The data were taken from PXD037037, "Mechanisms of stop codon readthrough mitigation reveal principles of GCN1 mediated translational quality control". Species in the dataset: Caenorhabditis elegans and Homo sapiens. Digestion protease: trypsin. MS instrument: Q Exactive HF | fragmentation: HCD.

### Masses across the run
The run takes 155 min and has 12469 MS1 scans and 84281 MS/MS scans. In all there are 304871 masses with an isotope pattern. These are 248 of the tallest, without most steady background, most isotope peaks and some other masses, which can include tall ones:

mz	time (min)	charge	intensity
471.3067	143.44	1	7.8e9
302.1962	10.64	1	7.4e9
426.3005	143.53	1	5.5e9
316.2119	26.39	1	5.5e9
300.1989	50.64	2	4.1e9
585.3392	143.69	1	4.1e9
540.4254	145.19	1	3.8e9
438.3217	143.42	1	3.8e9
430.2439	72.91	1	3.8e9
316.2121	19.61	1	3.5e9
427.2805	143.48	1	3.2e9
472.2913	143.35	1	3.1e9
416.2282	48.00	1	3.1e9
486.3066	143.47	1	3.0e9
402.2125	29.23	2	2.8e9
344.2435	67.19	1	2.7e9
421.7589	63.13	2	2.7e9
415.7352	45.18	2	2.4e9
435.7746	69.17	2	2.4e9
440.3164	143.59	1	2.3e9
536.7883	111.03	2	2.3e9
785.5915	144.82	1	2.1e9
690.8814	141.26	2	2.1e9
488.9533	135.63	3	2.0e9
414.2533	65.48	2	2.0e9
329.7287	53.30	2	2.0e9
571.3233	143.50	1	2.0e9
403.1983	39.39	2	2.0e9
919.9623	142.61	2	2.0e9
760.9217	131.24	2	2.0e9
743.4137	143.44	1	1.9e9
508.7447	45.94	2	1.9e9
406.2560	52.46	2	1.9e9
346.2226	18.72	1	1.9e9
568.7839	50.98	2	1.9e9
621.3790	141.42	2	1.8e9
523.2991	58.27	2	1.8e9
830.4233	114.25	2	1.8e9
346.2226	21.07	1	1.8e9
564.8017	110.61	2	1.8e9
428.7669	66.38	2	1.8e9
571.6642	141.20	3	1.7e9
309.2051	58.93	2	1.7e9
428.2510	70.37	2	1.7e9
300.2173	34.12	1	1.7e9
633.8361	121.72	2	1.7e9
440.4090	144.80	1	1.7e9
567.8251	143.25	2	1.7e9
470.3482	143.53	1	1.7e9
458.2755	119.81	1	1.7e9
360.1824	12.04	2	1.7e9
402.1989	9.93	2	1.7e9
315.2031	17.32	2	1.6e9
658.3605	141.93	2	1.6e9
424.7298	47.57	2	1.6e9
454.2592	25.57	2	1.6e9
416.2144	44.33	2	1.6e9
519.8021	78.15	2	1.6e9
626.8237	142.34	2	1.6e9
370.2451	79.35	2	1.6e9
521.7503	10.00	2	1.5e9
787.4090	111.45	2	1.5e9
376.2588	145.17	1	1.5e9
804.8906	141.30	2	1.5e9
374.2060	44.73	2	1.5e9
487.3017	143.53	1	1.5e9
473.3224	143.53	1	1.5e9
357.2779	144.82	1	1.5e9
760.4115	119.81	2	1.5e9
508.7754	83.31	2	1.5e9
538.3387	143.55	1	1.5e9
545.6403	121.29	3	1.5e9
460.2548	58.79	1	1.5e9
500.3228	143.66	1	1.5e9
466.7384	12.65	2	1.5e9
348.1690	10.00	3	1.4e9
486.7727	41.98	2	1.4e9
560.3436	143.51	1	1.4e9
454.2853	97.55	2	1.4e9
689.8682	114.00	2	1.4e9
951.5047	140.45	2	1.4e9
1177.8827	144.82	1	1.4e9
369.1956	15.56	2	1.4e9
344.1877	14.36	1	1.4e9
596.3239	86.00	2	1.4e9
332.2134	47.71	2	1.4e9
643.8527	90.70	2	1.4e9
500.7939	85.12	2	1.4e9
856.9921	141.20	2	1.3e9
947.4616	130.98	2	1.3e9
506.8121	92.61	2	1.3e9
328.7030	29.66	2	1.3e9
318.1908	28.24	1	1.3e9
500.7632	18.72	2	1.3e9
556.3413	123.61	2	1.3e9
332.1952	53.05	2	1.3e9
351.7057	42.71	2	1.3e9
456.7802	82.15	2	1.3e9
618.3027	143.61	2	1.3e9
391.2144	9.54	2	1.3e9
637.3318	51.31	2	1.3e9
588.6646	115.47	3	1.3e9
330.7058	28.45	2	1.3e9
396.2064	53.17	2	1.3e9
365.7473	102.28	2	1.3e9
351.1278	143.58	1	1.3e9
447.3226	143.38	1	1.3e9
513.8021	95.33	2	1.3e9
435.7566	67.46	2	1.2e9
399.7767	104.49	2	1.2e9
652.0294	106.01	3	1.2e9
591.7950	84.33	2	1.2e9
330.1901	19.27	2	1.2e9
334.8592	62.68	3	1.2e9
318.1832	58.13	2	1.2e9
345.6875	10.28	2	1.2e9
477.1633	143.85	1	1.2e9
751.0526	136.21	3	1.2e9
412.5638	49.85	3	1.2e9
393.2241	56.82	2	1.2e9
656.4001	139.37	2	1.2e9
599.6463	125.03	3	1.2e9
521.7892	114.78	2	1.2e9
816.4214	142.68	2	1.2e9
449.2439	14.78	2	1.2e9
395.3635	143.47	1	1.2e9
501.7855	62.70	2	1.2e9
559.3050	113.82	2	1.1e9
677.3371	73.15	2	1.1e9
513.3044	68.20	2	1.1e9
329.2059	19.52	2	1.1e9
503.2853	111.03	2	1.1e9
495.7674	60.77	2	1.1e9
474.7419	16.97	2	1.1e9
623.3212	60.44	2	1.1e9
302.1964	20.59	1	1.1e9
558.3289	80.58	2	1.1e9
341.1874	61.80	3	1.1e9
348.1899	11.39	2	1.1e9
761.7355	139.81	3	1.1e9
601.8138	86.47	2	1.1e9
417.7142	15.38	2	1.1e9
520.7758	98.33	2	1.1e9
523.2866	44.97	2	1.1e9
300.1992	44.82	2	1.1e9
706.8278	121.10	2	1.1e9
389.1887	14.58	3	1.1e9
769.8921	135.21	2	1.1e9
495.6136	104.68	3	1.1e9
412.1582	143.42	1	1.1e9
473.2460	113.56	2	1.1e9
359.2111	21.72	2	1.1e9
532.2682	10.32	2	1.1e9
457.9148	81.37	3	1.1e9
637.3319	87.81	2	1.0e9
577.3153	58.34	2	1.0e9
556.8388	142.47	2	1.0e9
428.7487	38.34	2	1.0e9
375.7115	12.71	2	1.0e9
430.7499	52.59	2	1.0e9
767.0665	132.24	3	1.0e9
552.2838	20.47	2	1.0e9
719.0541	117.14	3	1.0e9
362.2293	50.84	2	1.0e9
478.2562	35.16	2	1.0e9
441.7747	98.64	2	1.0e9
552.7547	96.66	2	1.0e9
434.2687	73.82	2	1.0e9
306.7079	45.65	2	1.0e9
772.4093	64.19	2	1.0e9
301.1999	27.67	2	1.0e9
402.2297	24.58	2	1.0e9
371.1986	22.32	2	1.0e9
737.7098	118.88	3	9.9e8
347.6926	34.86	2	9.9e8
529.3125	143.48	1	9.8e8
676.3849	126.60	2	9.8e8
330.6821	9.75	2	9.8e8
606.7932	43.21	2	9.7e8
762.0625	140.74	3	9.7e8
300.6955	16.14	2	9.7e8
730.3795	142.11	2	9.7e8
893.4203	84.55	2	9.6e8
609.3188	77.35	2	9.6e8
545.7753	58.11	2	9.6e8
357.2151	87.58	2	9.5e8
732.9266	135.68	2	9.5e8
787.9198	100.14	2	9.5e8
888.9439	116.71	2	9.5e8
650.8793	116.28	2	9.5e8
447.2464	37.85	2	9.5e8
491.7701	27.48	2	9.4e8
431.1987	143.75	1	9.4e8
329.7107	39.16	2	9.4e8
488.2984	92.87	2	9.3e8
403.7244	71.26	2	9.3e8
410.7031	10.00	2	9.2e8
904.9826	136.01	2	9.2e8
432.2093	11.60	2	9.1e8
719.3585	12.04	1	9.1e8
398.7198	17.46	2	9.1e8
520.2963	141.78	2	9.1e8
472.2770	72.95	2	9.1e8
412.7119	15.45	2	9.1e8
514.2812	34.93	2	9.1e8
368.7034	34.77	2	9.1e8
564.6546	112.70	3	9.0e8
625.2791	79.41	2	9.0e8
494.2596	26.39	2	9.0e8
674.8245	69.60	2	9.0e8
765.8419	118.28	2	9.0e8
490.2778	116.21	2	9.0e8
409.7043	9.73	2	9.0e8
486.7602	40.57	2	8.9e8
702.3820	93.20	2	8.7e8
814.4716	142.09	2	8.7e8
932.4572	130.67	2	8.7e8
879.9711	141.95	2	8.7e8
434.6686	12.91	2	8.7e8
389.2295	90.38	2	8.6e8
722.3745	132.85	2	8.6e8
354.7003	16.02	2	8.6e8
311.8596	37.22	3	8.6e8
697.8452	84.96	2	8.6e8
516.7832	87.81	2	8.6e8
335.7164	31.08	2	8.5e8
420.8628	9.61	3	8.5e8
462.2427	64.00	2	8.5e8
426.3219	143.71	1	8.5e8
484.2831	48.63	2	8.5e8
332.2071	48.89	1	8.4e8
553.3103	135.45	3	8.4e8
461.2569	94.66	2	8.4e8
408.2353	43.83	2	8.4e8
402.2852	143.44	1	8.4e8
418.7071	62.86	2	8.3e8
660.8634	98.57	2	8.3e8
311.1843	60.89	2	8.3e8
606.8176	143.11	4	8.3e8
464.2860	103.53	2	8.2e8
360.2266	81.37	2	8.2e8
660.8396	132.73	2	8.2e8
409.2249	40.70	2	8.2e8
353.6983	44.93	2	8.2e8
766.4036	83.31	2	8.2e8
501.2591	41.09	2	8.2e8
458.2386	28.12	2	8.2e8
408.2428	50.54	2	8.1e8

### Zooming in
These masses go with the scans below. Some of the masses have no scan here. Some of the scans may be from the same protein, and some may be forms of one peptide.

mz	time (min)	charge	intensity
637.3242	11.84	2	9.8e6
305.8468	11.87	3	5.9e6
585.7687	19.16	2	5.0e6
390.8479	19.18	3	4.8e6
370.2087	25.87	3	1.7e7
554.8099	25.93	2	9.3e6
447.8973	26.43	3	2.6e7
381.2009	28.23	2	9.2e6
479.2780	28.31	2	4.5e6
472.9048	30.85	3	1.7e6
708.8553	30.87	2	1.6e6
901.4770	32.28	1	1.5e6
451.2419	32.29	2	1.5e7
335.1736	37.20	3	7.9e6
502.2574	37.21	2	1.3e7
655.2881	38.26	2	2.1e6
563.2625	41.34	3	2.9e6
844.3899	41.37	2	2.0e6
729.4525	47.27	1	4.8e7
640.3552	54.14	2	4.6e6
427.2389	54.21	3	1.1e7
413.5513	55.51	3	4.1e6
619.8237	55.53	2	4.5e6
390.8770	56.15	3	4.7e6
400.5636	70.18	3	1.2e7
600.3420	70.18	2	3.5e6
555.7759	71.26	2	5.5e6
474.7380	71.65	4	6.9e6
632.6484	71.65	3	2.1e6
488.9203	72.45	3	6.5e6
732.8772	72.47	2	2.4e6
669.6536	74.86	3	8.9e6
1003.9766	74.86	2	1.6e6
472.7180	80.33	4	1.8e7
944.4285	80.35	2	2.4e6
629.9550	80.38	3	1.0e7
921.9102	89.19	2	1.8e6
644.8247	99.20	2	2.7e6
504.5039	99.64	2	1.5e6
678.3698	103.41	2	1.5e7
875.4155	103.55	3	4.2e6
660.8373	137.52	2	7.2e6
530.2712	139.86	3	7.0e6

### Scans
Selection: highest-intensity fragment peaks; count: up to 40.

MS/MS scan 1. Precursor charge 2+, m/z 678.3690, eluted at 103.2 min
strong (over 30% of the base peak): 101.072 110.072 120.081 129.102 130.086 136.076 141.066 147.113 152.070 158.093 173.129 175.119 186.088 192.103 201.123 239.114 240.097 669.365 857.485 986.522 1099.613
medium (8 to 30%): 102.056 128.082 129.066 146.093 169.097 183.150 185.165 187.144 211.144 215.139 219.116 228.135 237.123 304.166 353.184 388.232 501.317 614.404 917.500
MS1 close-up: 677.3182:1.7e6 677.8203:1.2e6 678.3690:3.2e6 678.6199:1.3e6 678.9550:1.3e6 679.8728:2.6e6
Peptide: QQLENELLNVR
Match probability: 99%
Source protein: Rootletin-like coiled-coil domain-containing protein (lfi-1, H2L0I4)
Assignments: 175.119 [y1], 388.232 [y3], 501.317 [y4], 614.404 [y5], 857.485 [y7], 986.522 [y8], 1099.613 [y9], 158.093 [y1-NH3], 239.114 [b2-H2O], 240.097 [b2-NH3], 353.184 [b3-NH3], 101.072 [a1], 669.365 [precursor-H2O++], 102.056 [E immonium]

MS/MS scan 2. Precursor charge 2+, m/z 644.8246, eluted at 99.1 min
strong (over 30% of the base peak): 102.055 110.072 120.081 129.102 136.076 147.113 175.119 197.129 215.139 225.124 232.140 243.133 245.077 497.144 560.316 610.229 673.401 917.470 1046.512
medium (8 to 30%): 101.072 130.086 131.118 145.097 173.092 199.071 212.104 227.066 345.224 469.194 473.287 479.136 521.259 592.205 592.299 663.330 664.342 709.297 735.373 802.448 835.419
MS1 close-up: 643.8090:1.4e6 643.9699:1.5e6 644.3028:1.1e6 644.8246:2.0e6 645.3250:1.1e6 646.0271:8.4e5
Peptide: ELEDELSQIGR
Match probability: 99%
Source protein: Rootletin-like coiled-coil domain-containing protein (lfi-1, H2L0I4)
Assignments: 175.119 [y1], 232.140 [y2], 345.224 [y3], 473.287 [y4], 560.316 [y5], 673.401 [y6], 802.448 [y7], 917.470 [y8], 1046.512 [y9], 243.133 [b2], 225.124 [b2-H2O], 469.194 [b4-H2O], 102.055 [a1], 215.139 [a2], 227.066 [internal ED-H2O], 245.077 [internal ED], 101.072 [Q immonium]

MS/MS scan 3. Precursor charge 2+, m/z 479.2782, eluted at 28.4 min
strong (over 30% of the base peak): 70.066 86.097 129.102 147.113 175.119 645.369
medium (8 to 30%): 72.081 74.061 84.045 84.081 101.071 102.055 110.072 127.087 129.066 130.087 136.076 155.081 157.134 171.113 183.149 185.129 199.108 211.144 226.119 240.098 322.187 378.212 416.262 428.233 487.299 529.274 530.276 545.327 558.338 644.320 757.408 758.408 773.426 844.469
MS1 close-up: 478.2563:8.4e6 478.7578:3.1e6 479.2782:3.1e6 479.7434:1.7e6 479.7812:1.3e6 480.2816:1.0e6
Peptide: IAQSAAIQR
Match probability: 99%
Source protein: glutathione transferase (gst-35, Q8T7Z3)
Assignments: 175.119 [y1], 416.262 [y3], 487.299 [y4], 558.338 [y5], 645.369 [y6], 773.426 [y7], 844.469 [y8], 185.129 [b2], 378.212 [y7-H2O++], 157.134 [a2], 84.045 [Q-NH3 immonium], 86.097 [L/I immonium], 101.071 [Q immonium]

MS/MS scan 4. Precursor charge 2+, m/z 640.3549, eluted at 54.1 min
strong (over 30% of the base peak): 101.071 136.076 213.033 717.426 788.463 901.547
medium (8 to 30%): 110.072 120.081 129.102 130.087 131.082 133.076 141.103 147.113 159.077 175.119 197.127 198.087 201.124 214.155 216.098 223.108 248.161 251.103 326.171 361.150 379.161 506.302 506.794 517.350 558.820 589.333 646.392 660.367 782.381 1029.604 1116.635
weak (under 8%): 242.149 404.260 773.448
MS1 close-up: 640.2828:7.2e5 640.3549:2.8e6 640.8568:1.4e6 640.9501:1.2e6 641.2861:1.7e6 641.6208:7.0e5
Peptide: YSQIAAEITRK
Match probability: 99%
Source protein: ATP synthase subunit epsilon, mitochondrial (hpo-18, O16298)
Assignments: 147.113 [y1], 404.260 [y3], 517.350 [y4], 646.392 [y5], 717.426 [y6], 788.463 [y7], 901.547 [y8], 1029.604 [y9], 1116.635 [y10], 558.820 [y10++], 251.103 [b2], 379.161 [b3], 129.102 [y1-H2O], 130.087 [y1-NH3], 506.302 [y9-H2O++], 506.794 [y9-NH3++], 361.150 [b3-H2O], 223.108 [a2], 198.087 [internal SQ-H2O], 214.155 [internal QI-CO], 216.098 [internal SQ], 242.149 [internal QI], 101.071 [Q immonium], 136.076 [Y immonium]

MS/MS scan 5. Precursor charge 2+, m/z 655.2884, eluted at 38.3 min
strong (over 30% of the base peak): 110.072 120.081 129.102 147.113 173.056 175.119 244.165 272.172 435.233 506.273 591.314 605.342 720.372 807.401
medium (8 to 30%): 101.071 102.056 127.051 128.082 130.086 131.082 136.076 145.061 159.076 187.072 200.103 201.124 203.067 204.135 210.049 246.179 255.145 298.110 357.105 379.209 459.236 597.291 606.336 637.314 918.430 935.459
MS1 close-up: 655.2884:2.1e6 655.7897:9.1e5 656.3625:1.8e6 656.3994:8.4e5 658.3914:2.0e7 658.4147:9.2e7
Peptide: GDSDQSDVAYPR
Match probability: 99%
Source protein: Rootletin-like coiled-coil domain-containing protein (lfi-1, H2L0I4)
Assignments: 175.119 [y1], 272.172 [y2], 435.233 [y3], 506.273 [y4], 605.342 [y5], 720.372 [y6], 807.401 [y7], 935.459 [y8], 173.056 [b2], 255.145 [y2-NH3], 918.430 [y8-NH3], 357.105 [b4-H2O], 145.061 [a2], 203.067 [internal DS], 101.071 [Q immonium], 136.076 [Y immonium]

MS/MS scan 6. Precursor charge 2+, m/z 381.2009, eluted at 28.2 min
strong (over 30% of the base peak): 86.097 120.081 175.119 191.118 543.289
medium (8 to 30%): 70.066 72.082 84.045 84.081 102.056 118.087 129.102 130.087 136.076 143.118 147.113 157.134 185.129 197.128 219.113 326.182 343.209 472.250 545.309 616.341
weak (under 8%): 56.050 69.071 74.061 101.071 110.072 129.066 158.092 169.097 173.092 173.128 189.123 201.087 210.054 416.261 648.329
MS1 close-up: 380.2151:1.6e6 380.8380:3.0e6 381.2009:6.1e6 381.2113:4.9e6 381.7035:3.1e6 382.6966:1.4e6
Peptide: AFAEPAR
Match probability: 98%
Source protein: glutathione transferase (gst-35, Q8T7Z3)
Assignments: 175.119 [y1], 343.209 [y3], 472.250 [y4], 543.289 [y5], 219.113 [b2], 158.092 [y1-NH3], 326.182 [y3-NH3], 191.118 [a2], 169.097 [internal PA], 173.092 [internal AE-CO], 201.087 [internal AE], 70.066 [P immonium], 84.045 [E-H2O immonium], 102.056 [E immonium], 120.081 [F immonium]

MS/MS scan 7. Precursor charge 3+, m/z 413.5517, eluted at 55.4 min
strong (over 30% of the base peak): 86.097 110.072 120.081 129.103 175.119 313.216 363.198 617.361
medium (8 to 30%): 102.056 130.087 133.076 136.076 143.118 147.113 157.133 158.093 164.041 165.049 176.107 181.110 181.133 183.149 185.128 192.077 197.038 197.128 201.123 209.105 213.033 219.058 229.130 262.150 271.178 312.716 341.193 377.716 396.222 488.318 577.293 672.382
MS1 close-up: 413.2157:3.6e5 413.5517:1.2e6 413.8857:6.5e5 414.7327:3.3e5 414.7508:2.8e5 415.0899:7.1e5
Peptide: KYEINDLTSR
Match probability: 90%
Source protein: Rootletin-like coiled-coil domain-containing protein (lfi-1, H2L0I4)
Assignments: 175.119 [y1], 262.150 [y2], 363.198 [y3], 158.093 [y1-NH3], 86.097 [L/I immonium], 102.056 [E immonium], 136.076 [Y immonium]

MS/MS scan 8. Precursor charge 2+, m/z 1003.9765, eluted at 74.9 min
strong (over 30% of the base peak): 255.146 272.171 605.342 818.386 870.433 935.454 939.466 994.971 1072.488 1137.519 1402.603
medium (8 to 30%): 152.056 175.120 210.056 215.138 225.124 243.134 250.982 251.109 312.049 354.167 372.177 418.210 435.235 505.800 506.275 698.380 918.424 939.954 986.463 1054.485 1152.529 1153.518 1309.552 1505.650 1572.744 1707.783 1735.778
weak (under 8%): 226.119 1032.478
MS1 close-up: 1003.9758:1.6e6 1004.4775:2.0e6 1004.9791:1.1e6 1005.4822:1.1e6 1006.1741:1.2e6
Against scan 5, this peptide measures about 697.38 Da heavier. Recurring here: scan 5's y1, y2, y3, y4, y5 and y8. Moved by the same mass: that scan's b2 to 870.433 (b8 here).
Peptide: EIEIGRGDSDQSDVAYPR
Match probability: 99%
Source protein: Rootletin-like coiled-coil domain-containing protein (lfi-1, H2L0I4)
Assignments: 175.120 [y1], 272.171 [y2], 435.235 [y3], 506.275 [y4], 605.342 [y5], 935.454 [y8], 1137.519 [y10], 1309.552 [y12], 818.386 [y15++], 939.466 [y17++], 243.134 [b2], 372.177 [b3], 698.380 [b6], 870.433 [b8], 1072.488 [b10], 1402.603 [b13], 1572.744 [b15], 1735.778 [b16], 255.146 [y2-NH3], 418.210 [y3-NH3], 918.424 [y8-NH3], 1032.478 [y9-H2O], 1505.650 [y14-NH3], 225.124 [b2-H2O], 354.167 [b3-H2O], 1054.485 [b10-H2O], 215.138 [a2], 1707.783 [a16], 994.971 [precursor-H2O++]

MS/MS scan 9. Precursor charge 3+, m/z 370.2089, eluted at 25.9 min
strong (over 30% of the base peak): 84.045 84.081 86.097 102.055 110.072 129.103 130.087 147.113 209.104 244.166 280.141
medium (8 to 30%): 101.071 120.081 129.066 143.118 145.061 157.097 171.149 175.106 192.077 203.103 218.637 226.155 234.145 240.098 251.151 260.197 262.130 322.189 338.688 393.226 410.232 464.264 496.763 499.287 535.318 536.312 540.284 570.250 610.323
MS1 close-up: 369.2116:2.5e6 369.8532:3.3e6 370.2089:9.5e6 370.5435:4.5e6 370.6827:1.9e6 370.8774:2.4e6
Peptide: AAHLAEQQLK
Match probability: 95%
Source protein: Rootletin-like coiled-coil domain-containing protein (lfi-1, H2L0I4)
Assignments: 147.113 [y1], 260.197 [y2], 280.141 [b3], 393.226 [b4], 464.264 [b5], 129.103 [y1-H2O], 130.087 [y1-NH3], 499.287 [y4-NH3], 262.130 [b3-H2O], 322.189 [internal AHL], 84.045 [E-H2O immonium], 84.081 [K-NH3 immonium], 86.097 [L/I immonium], 101.071 [Q immonium], 102.055 [E immonium], 110.072 [H immonium]

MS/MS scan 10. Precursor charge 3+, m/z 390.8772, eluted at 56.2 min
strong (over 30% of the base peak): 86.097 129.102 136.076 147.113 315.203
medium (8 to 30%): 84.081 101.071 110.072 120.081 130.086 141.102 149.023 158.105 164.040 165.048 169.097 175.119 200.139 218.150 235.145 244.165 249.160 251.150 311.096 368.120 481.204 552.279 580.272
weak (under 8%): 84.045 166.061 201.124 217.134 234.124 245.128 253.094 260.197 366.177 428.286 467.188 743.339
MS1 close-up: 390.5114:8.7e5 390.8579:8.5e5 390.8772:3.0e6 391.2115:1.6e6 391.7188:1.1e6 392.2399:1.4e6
Peptide: IHDDVYIPAK
Match probability: 99%
Source protein: glutathione transferase (gst-35, Q8T7Z3)
Assignments: 147.113 [y1], 218.150 [y2], 315.203 [y3], 158.105 [y3++], 428.286 [y4], 251.150 [b2], 366.177 [b3], 481.204 [b4], 580.272 [b5], 743.339 [b6], 129.102 [y1-H2O], 130.086 [y1-NH3], 200.139 [y2-H2O], 201.124 [y2-NH3], 552.279 [a5], 141.102 [internal PA-CO], 169.097 [internal PA], 253.094 [internal HD], 368.120 [internal HDD], 467.188 [internal HDDV], 84.081 [K-NH3 immonium], 86.097 [L/I immonium], 110.072 [H immonium], 136.076 [Y immonium]

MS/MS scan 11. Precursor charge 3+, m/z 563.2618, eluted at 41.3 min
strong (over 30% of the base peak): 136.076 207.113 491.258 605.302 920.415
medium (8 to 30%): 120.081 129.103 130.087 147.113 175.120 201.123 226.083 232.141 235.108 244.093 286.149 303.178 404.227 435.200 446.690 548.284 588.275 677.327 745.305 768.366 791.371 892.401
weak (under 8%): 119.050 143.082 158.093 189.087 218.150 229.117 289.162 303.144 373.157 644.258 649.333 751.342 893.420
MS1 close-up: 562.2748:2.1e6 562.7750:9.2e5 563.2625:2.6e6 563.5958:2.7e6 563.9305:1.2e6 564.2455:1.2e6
Peptide: YRDLENEYNSTQR
Match probability: 99%
Source protein: Rootletin-like coiled-coil domain-containing protein (lfi-1, H2L0I4)
Assignments: 175.120 [y1], 303.178 [y2], 404.227 [y3], 491.258 [y4], 605.302 [y5], 768.366 [y6], 435.200 [b3], 548.284 [b4], 677.327 [b5], 791.371 [b6], 920.415 [b7], 158.093 [y1-NH3], 286.149 [y2-NH3], 588.275 [y5-NH3], 751.342 [y6-NH3], 303.144 [b2-NH3], 649.333 [a5], 189.087 [internal ST], 201.123 [internal DL-CO], 226.083 [internal EN-H2O], 229.117 [internal DL], 244.093 [internal EN], 136.076 [Y immonium]

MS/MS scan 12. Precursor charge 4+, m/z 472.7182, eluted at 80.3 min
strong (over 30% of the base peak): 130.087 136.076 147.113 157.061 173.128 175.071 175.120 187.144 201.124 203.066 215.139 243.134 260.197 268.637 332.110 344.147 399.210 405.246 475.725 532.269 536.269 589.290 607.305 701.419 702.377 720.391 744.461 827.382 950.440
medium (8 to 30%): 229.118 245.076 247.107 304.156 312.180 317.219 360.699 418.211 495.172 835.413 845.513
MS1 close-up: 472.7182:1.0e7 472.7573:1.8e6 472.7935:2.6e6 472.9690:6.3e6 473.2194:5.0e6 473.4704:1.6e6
Peptide: SDEYQTTIDDLAHSHR
Match probability: 99%
Source protein: Rootletin-like coiled-coil domain-containing protein (lfi-1, H2L0I4)
Assignments: 175.120 [y1], 312.180 [y2], 399.210 [y3], 536.269 [y4], 268.637 [y4++], 607.305 [y5], 304.156 [y5++], 720.391 [y6], 360.699 [y6++], 835.413 [y7], 418.211 [y7++], 950.440 [y8], 475.725 [y8++], 532.269 [y9++], 203.066 [b2], 332.110 [b3], 495.172 [b4], 589.290 [y5-H2O], 702.377 [y6-H2O], 175.071 [a2], 187.144 [internal TI-CO], 201.124 [internal ID-CO], 215.139 [internal TI], 229.118 [internal ID], 245.076 [internal DE], 344.147 [internal IDD], 136.076 [Y immonium]

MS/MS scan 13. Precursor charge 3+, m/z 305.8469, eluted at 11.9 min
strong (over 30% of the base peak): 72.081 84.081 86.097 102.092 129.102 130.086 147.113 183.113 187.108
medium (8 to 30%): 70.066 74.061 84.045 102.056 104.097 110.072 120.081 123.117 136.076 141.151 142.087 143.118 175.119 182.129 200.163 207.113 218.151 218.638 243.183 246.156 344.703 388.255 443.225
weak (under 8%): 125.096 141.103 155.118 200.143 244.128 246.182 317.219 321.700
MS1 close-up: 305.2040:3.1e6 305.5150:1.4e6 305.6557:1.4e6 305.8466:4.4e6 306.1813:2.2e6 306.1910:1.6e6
Peptide: AAEKQAAVK
Match probability: 35%
Other contenders: QVGGK[+58.0055]AAVK, probability 30%
More than one sequence is compatible with the scan.
Assignments for the first candidate: 147.113 [y1], 74.061 [y1++], 246.182 [y2], 317.219 [y3], 388.255 [y4], 129.102 [y1-H2O], 130.086 [y1-NH3], 244.128 [a3], 72.081 [V immonium], 84.045 [E-H2O immonium], 84.081 [K-NH3 immonium], 102.056 [E immonium]

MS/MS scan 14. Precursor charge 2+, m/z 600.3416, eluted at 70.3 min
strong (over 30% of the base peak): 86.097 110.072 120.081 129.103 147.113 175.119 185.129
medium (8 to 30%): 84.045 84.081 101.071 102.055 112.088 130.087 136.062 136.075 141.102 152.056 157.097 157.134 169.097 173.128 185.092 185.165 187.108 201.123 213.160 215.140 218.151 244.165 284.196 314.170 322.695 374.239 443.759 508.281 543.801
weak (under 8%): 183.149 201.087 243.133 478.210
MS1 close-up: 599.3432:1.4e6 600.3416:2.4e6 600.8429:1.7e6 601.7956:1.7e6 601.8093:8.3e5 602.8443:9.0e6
Peptide: IAELEAELRR
Match probability: 99%
Source protein: Rootletin-like coiled-coil domain-containing protein (lfi-1, H2L0I4)
Assignments: 175.119 [y1], 322.695 [y5++], 443.759 [y7++], 508.281 [y8++], 543.801 [y9++], 185.129 [b2], 314.170 [b3], 157.134 [a2], 84.045 [E-H2O immonium], 86.097 [L/I immonium], 102.055 [E immonium], 112.088 [R-NH3 immonium]

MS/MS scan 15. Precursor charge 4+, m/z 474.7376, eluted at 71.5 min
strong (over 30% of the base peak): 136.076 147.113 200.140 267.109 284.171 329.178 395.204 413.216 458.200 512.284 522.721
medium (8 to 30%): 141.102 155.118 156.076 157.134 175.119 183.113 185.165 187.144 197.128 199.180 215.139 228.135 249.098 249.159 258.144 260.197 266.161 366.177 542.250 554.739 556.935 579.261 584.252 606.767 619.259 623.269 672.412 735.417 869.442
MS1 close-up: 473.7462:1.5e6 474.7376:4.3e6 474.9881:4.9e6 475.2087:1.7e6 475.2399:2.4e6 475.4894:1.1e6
Peptide: NILDRYHDDELVEHK
Match probability: 90%
Source protein: Rootletin-like coiled-coil domain-containing protein (lfi-1, H2L0I4)
Assignments: 147.113 [y1], 284.171 [y2], 413.216 [y3], 512.284 [y4], 869.442 [y7], 556.935 [y13+++], 228.135 [b2], 266.161 [y2-H2O], 395.204 [y3-H2O], 200.140 [a2], 366.177 [internal VEH], 136.076 [Y immonium]

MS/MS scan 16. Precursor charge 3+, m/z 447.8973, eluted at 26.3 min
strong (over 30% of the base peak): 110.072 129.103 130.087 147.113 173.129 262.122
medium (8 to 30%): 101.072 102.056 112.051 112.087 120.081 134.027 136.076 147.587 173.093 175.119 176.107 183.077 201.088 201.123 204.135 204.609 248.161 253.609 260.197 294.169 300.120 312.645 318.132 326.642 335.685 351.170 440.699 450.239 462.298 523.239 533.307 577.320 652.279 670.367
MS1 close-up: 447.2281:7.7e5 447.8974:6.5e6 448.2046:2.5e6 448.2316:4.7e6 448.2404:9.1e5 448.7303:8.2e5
Peptide: RHNDELDTTIK
Match probability: 99%
Source protein: Rootletin-like coiled-coil domain-containing protein (lfi-1, H2L0I4)
Assignments: 147.113 [y1], 260.197 [y2], 462.298 [y4], 577.320 [y5], 294.169 [b2], 147.587 [b2++], 204.609 [b3++], 523.239 [b4], 262.122 [b4++], 652.279 [b5], 326.642 [b5++], 440.699 [b7++], 129.103 [y1-H2O], 130.087 [y1-NH3], 253.609 [b4-NH3++], 318.132 [b5-NH3++], 102.056 [E immonium], 110.072 [H immonium], 112.087 [R-NH3 immonium]

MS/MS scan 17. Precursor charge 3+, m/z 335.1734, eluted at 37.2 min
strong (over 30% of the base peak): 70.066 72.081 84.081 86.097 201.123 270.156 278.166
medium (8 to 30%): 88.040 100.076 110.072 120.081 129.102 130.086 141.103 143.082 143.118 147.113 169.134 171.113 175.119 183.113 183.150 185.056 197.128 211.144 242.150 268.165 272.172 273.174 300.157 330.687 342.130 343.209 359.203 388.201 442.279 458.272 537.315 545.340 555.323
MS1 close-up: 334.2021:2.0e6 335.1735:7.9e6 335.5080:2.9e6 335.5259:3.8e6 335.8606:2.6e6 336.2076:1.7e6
Peptide: DLDDLREK
Match probability: 98%
Source protein: Rootletin-like coiled-coil domain-containing protein (lfi-1, H2L0I4)
Assignments: 147.113 [y1], 545.340 [y4], 273.174 [y4++], 330.687 [y5++], 388.201 [y6++], 129.102 [y1-H2O], 130.086 [y1-NH3], 88.040 [a1], 201.123 [a2], 84.081 [K-NH3 immonium], 86.097 [L/I immonium]

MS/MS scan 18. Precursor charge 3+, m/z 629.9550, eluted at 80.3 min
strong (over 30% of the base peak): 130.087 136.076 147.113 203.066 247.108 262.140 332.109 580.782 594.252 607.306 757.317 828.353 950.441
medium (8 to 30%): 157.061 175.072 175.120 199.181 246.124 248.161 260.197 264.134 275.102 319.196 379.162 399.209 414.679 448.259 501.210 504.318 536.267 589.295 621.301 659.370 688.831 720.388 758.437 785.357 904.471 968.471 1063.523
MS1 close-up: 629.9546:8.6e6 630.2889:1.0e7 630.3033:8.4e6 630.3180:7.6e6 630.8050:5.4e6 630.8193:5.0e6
The same neutral mass as scan 12, at another charge and at about the same time. Recurring here: that scan's b2, b3, y1, y3, y4, y5, y6 and y8.
Peptide: SDEYQTTIDDLAHSHR
Match probability: 99%
Source protein: Rootletin-like coiled-coil domain-containing protein (lfi-1, H2L0I4)
Assignments: 175.120 [y1], 399.209 [y3], 536.267 [y4], 607.306 [y5], 720.388 [y6], 950.441 [y8], 1063.523 [y9], 203.066 [b2], 332.109 [b3], 589.295 [y5-H2O], 688.831 [y12-NH3++], 175.072 [a2], 136.076 [Y immonium]

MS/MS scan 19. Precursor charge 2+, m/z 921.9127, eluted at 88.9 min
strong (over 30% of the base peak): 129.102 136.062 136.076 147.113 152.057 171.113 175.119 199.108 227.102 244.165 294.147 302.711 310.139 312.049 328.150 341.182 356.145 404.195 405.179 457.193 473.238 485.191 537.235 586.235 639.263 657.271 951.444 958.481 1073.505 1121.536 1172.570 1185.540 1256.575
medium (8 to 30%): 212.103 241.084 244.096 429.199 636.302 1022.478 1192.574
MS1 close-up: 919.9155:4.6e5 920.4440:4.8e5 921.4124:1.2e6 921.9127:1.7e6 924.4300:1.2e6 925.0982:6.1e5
Peptide: TPEEEAYADSIVDQM[+15.9949]K at M+1
Match probability: 99%
Source protein: glutathione transferase (gst-35, Q8T7Z3)
Assignments: 147.113 [y1], 294.147 [y2], 537.235 [y4], 636.302 [y5], 951.444 [y8], 1022.478 [y9], 1185.540 [y10], 1256.575 [y11], 199.108 [b2], 328.150 [b3], 457.193 [b4], 586.235 [b5], 657.271 [b6], 129.102 [y1-H2O], 404.195 [y3-H2O], 405.179 [y3-NH3], 473.238 [y4-CH4SO], 958.481 [y9-CH4SO], 310.139 [b3-H2O], 639.263 [b6-H2O], 171.113 [a2], 429.199 [a4], 227.102 [internal PE], 356.145 [internal PEE], 485.191 [internal PEEE], 136.076 [Y immonium]

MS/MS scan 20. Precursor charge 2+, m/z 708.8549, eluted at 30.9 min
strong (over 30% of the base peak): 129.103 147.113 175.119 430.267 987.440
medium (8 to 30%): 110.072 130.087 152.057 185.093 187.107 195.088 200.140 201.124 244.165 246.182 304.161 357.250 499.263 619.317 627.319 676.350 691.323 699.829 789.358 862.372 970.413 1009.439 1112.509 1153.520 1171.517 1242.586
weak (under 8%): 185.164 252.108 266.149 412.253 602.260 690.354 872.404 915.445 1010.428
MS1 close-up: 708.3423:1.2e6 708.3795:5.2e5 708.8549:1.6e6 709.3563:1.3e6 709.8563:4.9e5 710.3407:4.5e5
Peptide: RSEQLEEDPSVK
Match probability: 90%
Source protein: Resistance to inhibitors of cholinesterase protein 3 (ric-3, Q22472)
Assignments: 147.113 [y1], 246.182 [y2], 430.267 [y4], 872.404 [b7], 987.440 [b8], 1171.517 [b10], 129.103 [y1-H2O], 130.087 [y1-NH3], 412.253 [y4-H2O], 1242.586 [y11-H2O], 970.413 [b8-NH3], 1153.520 [b10-H2O], 185.093 [internal PS], 187.107 [internal SV]

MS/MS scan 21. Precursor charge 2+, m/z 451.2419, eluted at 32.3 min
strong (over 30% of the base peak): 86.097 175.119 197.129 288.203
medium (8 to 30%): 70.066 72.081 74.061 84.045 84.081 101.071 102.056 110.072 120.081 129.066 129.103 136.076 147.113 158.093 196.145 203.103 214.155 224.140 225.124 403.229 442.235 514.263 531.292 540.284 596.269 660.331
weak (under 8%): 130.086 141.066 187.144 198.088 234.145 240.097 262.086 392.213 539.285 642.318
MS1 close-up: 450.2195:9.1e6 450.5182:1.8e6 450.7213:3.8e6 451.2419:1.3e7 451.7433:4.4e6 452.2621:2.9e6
Peptide: QLEQDIR
Match probability: 95%
Source protein: Rootletin-like coiled-coil domain-containing protein (lfi-1, H2L0I4)
Assignments: 175.119 [y1], 288.203 [y2], 403.229 [y3], 531.292 [y4], 660.331 [y5], 158.093 [y1-NH3], 514.263 [y4-NH3], 642.318 [y5-H2O], 224.140 [b2-H2O], 225.124 [b2-NH3], 596.269 [b5-H2O], 101.071 [a1], 214.155 [a2], 442.235 [precursor-H2O++], 84.045 [E-H2O immonium], 86.097 [L/I immonium], 102.056 [E immonium]

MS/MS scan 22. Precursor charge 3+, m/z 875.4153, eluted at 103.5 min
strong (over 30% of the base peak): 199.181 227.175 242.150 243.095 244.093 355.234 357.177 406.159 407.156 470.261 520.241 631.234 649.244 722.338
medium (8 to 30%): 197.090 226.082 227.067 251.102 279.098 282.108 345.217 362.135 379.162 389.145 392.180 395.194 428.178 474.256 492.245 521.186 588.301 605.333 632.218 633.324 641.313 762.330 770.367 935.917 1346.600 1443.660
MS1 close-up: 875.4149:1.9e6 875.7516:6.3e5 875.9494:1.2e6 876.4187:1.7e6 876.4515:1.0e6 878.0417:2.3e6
Peptide: DPSLVEIPSNEPPMTTSTHSQGGSR
Match probability: 60%
Source protein: Rootletin-like coiled-coil domain-containing protein (lfi-1, H2L0I4), if the peptide is right
Assignments: 1346.600 [y13], 1443.660 [y14], 722.338 [y14++], 935.917 [y18++], 641.313 [b6], 282.108 [b3-H2O], 395.194 [b4-H2O]

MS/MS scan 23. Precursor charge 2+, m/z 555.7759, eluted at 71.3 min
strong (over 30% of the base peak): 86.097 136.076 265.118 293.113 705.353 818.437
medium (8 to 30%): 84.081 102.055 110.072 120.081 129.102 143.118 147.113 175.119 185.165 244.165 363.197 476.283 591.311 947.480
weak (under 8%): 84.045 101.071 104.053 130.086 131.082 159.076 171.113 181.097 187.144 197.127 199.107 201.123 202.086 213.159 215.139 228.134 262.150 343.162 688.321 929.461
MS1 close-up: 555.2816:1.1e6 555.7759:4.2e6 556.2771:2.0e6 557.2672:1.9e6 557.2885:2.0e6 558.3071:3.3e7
Compared with scan 7, the neutral mass is about 128.10 Da lighter. The peaks in common include that scan's y1, y2 and y3.
Peptide: YEINDLTSR
Match probability: 99%
Source protein: Rootletin-like coiled-coil domain-containing protein (lfi-1, H2L0I4)
Assignments: 175.119 [y1], 262.150 [y2], 363.197 [y3], 476.283 [y4], 591.311 [y5], 705.353 [y6], 818.437 [y7], 947.480 [y8], 293.113 [b2], 688.321 [y6-NH3], 929.461 [y8-H2O], 265.118 [a2], 187.144 [internal LT-CO], 197.127 [internal LT-H2O], 215.139 [internal LT], 228.134 [internal IN], 343.162 [internal IND], 84.045 [E-H2O immonium], 86.097 [L/I immonium], 102.055 [E immonium], 136.076 [Y immonium]

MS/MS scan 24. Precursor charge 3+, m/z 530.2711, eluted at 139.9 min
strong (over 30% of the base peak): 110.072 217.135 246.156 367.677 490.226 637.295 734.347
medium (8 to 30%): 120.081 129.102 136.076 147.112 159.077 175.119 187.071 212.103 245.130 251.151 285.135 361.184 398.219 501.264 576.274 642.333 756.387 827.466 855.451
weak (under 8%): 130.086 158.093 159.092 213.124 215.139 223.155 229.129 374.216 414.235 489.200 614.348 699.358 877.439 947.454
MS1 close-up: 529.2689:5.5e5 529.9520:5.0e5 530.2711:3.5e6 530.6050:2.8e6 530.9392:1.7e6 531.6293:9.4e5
Peptide: MLFHLGGVPFEDAR
Match probability: 99%
Source protein: glutathione transferase (gst-35, Q8T7Z3)
Assignments: 175.119 [y1], 246.156 [y2], 361.184 [y3], 490.226 [y4], 637.295 [y5], 734.347 [y6], 367.677 [y6++], 947.454 [y9], 245.130 [b2], 699.358 [b6], 756.387 [b7], 855.451 [b8], 158.093 [y1-NH3], 229.129 [y2-NH3], 217.135 [a2], 159.077 [internal DA-CO], 187.071 [internal DA], 223.155 [internal HL-CO], 251.151 [internal HL], 285.135 [internal FH], 398.219 [internal LFH], 489.200 [internal PFED], 110.072 [H immonium], 120.081 [F immonium]

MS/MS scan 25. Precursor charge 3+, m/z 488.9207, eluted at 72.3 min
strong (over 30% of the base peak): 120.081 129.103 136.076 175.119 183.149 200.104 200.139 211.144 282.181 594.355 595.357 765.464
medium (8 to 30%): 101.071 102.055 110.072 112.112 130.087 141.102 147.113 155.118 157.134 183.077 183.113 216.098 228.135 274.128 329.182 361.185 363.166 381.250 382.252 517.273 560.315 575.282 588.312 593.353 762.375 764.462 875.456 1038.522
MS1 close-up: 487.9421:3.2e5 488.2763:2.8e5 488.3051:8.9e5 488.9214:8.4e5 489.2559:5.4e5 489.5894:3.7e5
Peptide: NLAQYLSDEQRK
Match probability: 99%
Source protein: Rootletin-like coiled-coil domain-containing protein (lfi-1, H2L0I4)
Assignments: 147.113 [y1], 560.315 [y4], 762.375 [y6], 875.456 [y7], 1038.522 [y8], 228.135 [b2], 129.103 [y1-H2O], 130.087 [y1-NH3], 575.282 [y9-NH3++], 200.139 [a2], 363.166 [internal AQY], 101.071 [Q immonium], 102.055 [E immonium], 136.076 [Y immonium]

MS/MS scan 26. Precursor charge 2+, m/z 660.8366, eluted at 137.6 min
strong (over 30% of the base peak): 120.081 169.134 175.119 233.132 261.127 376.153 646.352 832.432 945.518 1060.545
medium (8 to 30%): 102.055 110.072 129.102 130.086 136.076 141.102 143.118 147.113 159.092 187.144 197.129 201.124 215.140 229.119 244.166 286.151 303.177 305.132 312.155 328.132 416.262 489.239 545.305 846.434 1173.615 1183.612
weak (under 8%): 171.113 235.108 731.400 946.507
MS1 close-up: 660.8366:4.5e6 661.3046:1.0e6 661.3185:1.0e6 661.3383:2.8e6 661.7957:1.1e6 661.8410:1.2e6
Peptide: M[+15.9949]LDLWTELQR
Match probability: 99%
Source protein: Rootletin-like coiled-coil domain-containing protein (lfi-1, H2L0I4)
Assignments: 175.119 [y1], 303.177 [y2], 416.262 [y3], 545.305 [y4], 646.352 [y5], 832.432 [y6], 945.518 [y7], 1060.545 [y8], 261.127 [b2], 376.153 [b3], 489.239 [b4], 286.151 [y2-NH3], 197.129 [b2-CH4SO], 312.155 [b3-CH4SO], 233.132 [a2], 201.124 [internal LD-CO], 229.119 [internal LD], 102.055 [E immonium], 159.092 [W immonium]

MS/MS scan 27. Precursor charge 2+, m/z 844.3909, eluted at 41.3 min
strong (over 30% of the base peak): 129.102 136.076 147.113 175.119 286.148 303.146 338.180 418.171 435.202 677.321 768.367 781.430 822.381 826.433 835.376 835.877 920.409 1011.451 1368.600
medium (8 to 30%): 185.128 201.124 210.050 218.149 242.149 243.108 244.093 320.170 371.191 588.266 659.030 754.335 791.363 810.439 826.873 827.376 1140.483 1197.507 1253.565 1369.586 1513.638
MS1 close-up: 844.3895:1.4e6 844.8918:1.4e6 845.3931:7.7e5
The same neutral mass as scan 11, in a different charge state and at about the same time. Recurring here: that scan's b3, b5, b6, b7, y1 and y6.
Peptide: YRDLENEYNSTQR
Match probability: 99%
Source protein: Rootletin-like coiled-coil domain-containing protein (lfi-1, H2L0I4)
Assignments: 175.119 [y1], 768.367 [y6], 1011.451 [y8], 1140.483 [y9], 1253.565 [y10], 1368.600 [y11], 320.170 [b2], 435.202 [b3], 677.321 [b5], 791.363 [b6], 920.409 [b7], 1197.507 [b9], 1513.638 [b12], 286.148 [y2-NH3], 588.266 [y5-NH3], 754.335 [y12-NH3++], 303.146 [b2-NH3], 418.171 [b3-NH3], 835.376 [precursor-H2O++], 835.877 [precursor-NH3++], 244.093 [internal EN], 136.076 [Y immonium]

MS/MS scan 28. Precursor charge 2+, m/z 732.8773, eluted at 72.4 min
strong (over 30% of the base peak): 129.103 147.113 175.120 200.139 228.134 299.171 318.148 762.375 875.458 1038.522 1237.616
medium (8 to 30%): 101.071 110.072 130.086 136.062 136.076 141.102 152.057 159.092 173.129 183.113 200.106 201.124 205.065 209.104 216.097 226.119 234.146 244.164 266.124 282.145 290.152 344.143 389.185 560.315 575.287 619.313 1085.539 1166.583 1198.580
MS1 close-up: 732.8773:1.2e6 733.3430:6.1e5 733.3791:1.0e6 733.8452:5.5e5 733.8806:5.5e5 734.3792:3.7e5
The same neutral mass as scan 25, in a different charge state and at about the same time. The peaks in common include that scan's b2, y1, y4, y6, y7 and y8.
Peptide: NLAQYLSDEQRK
Match probability: 99%
Source protein: Rootletin-like coiled-coil domain-containing protein (lfi-1, H2L0I4)
Assignments: 147.113 [y1], 560.315 [y4], 762.375 [y6], 875.458 [y7], 1038.522 [y8], 1166.583 [y9], 1237.616 [y10], 619.313 [y10++], 228.134 [b2], 299.171 [b3], 129.103 [y1-H2O], 130.086 [y1-NH3], 575.287 [y9-NH3++], 282.145 [b3-NH3], 200.139 [a2], 173.129 [internal LS-CO], 183.113 [internal LS-H2O], 201.124 [internal LS], 101.071 [Q immonium], 136.076 [Y immonium]

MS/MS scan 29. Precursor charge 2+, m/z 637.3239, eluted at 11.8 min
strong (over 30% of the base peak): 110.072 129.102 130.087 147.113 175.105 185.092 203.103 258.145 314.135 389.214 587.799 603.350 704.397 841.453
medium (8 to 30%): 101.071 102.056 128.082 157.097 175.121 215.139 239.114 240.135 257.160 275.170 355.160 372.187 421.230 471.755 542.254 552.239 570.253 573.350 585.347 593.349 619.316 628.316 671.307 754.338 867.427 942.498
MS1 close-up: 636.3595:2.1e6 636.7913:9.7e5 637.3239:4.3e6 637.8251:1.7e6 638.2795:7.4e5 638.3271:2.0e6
Peptide: TTETHTTINQK
Match probability: 99%
Source protein: Rootletin-like coiled-coil domain-containing protein (lfi-1, H2L0I4)
Assignments: 147.113 [y1], 275.170 [y2], 389.214 [y3], 603.350 [y5], 704.397 [y6], 841.453 [y7], 421.230 [y7++], 942.498 [y8], 471.755 [y8++], 203.103 [b2], 570.253 [b5], 671.307 [b6], 129.102 [y1-H2O], 130.087 [y1-NH3], 257.160 [y2-H2O], 258.145 [y2-NH3], 372.187 [y3-NH3], 185.092 [b2-H2O], 314.135 [b3-H2O], 552.239 [b5-H2O], 754.338 [b7-H2O], 867.427 [b8-H2O], 175.105 [a2], 542.254 [a5], 628.316 [precursor-H2O++], 215.139 [internal TI], 239.114 [internal TH], 101.071 [Q immonium], 102.056 [E immonium], 110.072 [H immonium]

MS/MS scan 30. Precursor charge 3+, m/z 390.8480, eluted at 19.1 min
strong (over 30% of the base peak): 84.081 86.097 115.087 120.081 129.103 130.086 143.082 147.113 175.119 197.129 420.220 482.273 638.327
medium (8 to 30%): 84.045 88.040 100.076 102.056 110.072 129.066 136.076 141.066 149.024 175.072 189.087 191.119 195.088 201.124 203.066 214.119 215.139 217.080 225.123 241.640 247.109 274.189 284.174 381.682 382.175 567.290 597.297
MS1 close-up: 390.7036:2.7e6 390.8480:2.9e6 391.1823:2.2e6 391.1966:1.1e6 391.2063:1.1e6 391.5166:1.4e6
Peptide: ELDSEDPTHK
Match probability: 90%
Source protein: glutathione transferase (gst-35, Q8T7Z3)
Assignments: 147.113 [y1], 284.174 [y2], 482.273 [y4], 241.640 [y4++], 597.297 [y5], 129.103 [y1-H2O], 130.086 [y1-NH3], 225.123 [b2-H2O], 102.056 [a1], 215.139 [a2], 84.045 [E-H2O immonium], 84.081 [K-NH3 immonium], 86.097 [L/I immonium], 88.040 [D immonium], 110.072 [H immonium]
Further peaks fit a co-eluting peptide: AAAFSSAR (2+, m/z 390.70): 143.082 [b2], 175.119 [y1], 214.119 [b3], 420.220 [y4], 567.290 [y5], 638.327 [y6]

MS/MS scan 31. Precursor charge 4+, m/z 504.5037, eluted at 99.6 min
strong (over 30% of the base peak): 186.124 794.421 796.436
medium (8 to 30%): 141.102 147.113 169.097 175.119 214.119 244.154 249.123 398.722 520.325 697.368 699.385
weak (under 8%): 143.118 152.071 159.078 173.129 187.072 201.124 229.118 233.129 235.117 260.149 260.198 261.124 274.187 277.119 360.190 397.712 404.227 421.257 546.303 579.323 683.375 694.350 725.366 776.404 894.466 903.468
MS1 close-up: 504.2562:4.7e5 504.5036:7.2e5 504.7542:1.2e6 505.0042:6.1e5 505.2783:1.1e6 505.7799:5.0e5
Peptide: no peptide assigned

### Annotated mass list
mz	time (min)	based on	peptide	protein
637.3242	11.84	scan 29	TTETHTTINQK	lfi-1
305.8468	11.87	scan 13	AAEKQAAVK (only a guess)	-
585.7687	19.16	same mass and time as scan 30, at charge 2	ELDSEDPTHK	gst-35
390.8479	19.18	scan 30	ELDSEDPTHK	gst-35
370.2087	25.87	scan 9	AAHLAEQQLK	lfi-1
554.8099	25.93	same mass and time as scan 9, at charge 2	AAHLAEQQLK	lfi-1
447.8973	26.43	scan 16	RHNDELDTTIK	lfi-1
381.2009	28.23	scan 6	AFAEPAR	gst-35
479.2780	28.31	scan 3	IAQSAAIQR	gst-35
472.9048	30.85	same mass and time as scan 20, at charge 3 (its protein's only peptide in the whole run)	RSEQLEEDPSVK	ric-3 (rests on one peptide)
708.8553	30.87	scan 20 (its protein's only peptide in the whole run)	RSEQLEEDPSVK	ric-3 (rests on one peptide)
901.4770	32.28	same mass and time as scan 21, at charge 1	QLEQDIR	lfi-1
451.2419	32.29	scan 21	QLEQDIR	lfi-1
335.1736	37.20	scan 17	DLDDLREK	lfi-1
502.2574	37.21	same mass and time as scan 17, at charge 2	DLDDLREK	lfi-1
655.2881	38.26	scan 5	GDSDQSDVAYPR	lfi-1
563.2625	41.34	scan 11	YRDLENEYNSTQR	lfi-1
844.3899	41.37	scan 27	YRDLENEYNSTQR	lfi-1
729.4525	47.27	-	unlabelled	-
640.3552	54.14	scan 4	YSQIAAEITRK	hpo-18
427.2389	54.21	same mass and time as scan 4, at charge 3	YSQIAAEITRK	hpo-18
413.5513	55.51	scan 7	KYEINDLTSR	lfi-1
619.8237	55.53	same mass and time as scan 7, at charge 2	KYEINDLTSR	lfi-1
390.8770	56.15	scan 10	IHDDVYIPAK	gst-35
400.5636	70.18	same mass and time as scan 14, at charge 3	IAELEAELRR	lfi-1
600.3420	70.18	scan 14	IAELEAELRR	lfi-1
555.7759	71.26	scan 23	YEINDLTSR	lfi-1
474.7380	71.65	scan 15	NILDRYHDDELVEHK	lfi-1
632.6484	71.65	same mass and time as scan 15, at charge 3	NILDRYHDDELVEHK	lfi-1
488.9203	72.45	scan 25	NLAQYLSDEQRK	lfi-1
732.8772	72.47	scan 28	NLAQYLSDEQRK	lfi-1
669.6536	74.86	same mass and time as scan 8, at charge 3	EIEIGRGDSDQSDVAYPR	lfi-1
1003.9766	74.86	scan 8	EIEIGRGDSDQSDVAYPR	lfi-1
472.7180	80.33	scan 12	SDEYQTTIDDLAHSHR	lfi-1
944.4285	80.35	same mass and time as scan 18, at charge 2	SDEYQTTIDDLAHSHR	lfi-1
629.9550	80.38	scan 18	SDEYQTTIDDLAHSHR	lfi-1
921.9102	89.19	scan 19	TPEEEAYADSIVDQM[+15.9949]K at M+1	gst-35
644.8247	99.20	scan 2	ELEDELSQIGR	lfi-1
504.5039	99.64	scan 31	unlabelled	-
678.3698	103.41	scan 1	QQLENELLNVR	lfi-1
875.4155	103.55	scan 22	DPSLVEIPSNEPPMTTSTHSQGGSR (uncertain)	lfi-1, if the peptide is right
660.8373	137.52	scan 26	M[+15.9949]LDLWTELQR	lfi-1
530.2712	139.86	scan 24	MLFHLGGVPFEDAR	gst-35

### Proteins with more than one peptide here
- Scans 1, 2, 5, 7, 8, 9, 11, 12, 14, 15, 16, 17, 18, 21, 23, 25, 26, 27, 28 and 29: 17 peptides of Rootletin-like coiled-coil domain-containing protein (lfi-1, H2L0I4). These scans cover residues 379-400, 538-547, 761-773, 795-802, 823-832, 899-909, 1022-1028, 1133-1147, 1175-1185, 1529-1544, 1561-1570, 1669-1686, 1763-1773 and 1984-1994 of its 2392 residues. Scan 22 may belong here too.
- Scans 3, 6, 10, 19, 24 and 30: 6 peptides of glutathione transferase (gst-35, Q8T7Z3). These scans cover residues 13-33, 70-78, 90-105, 130-139 and 182-191 of its 218 residues.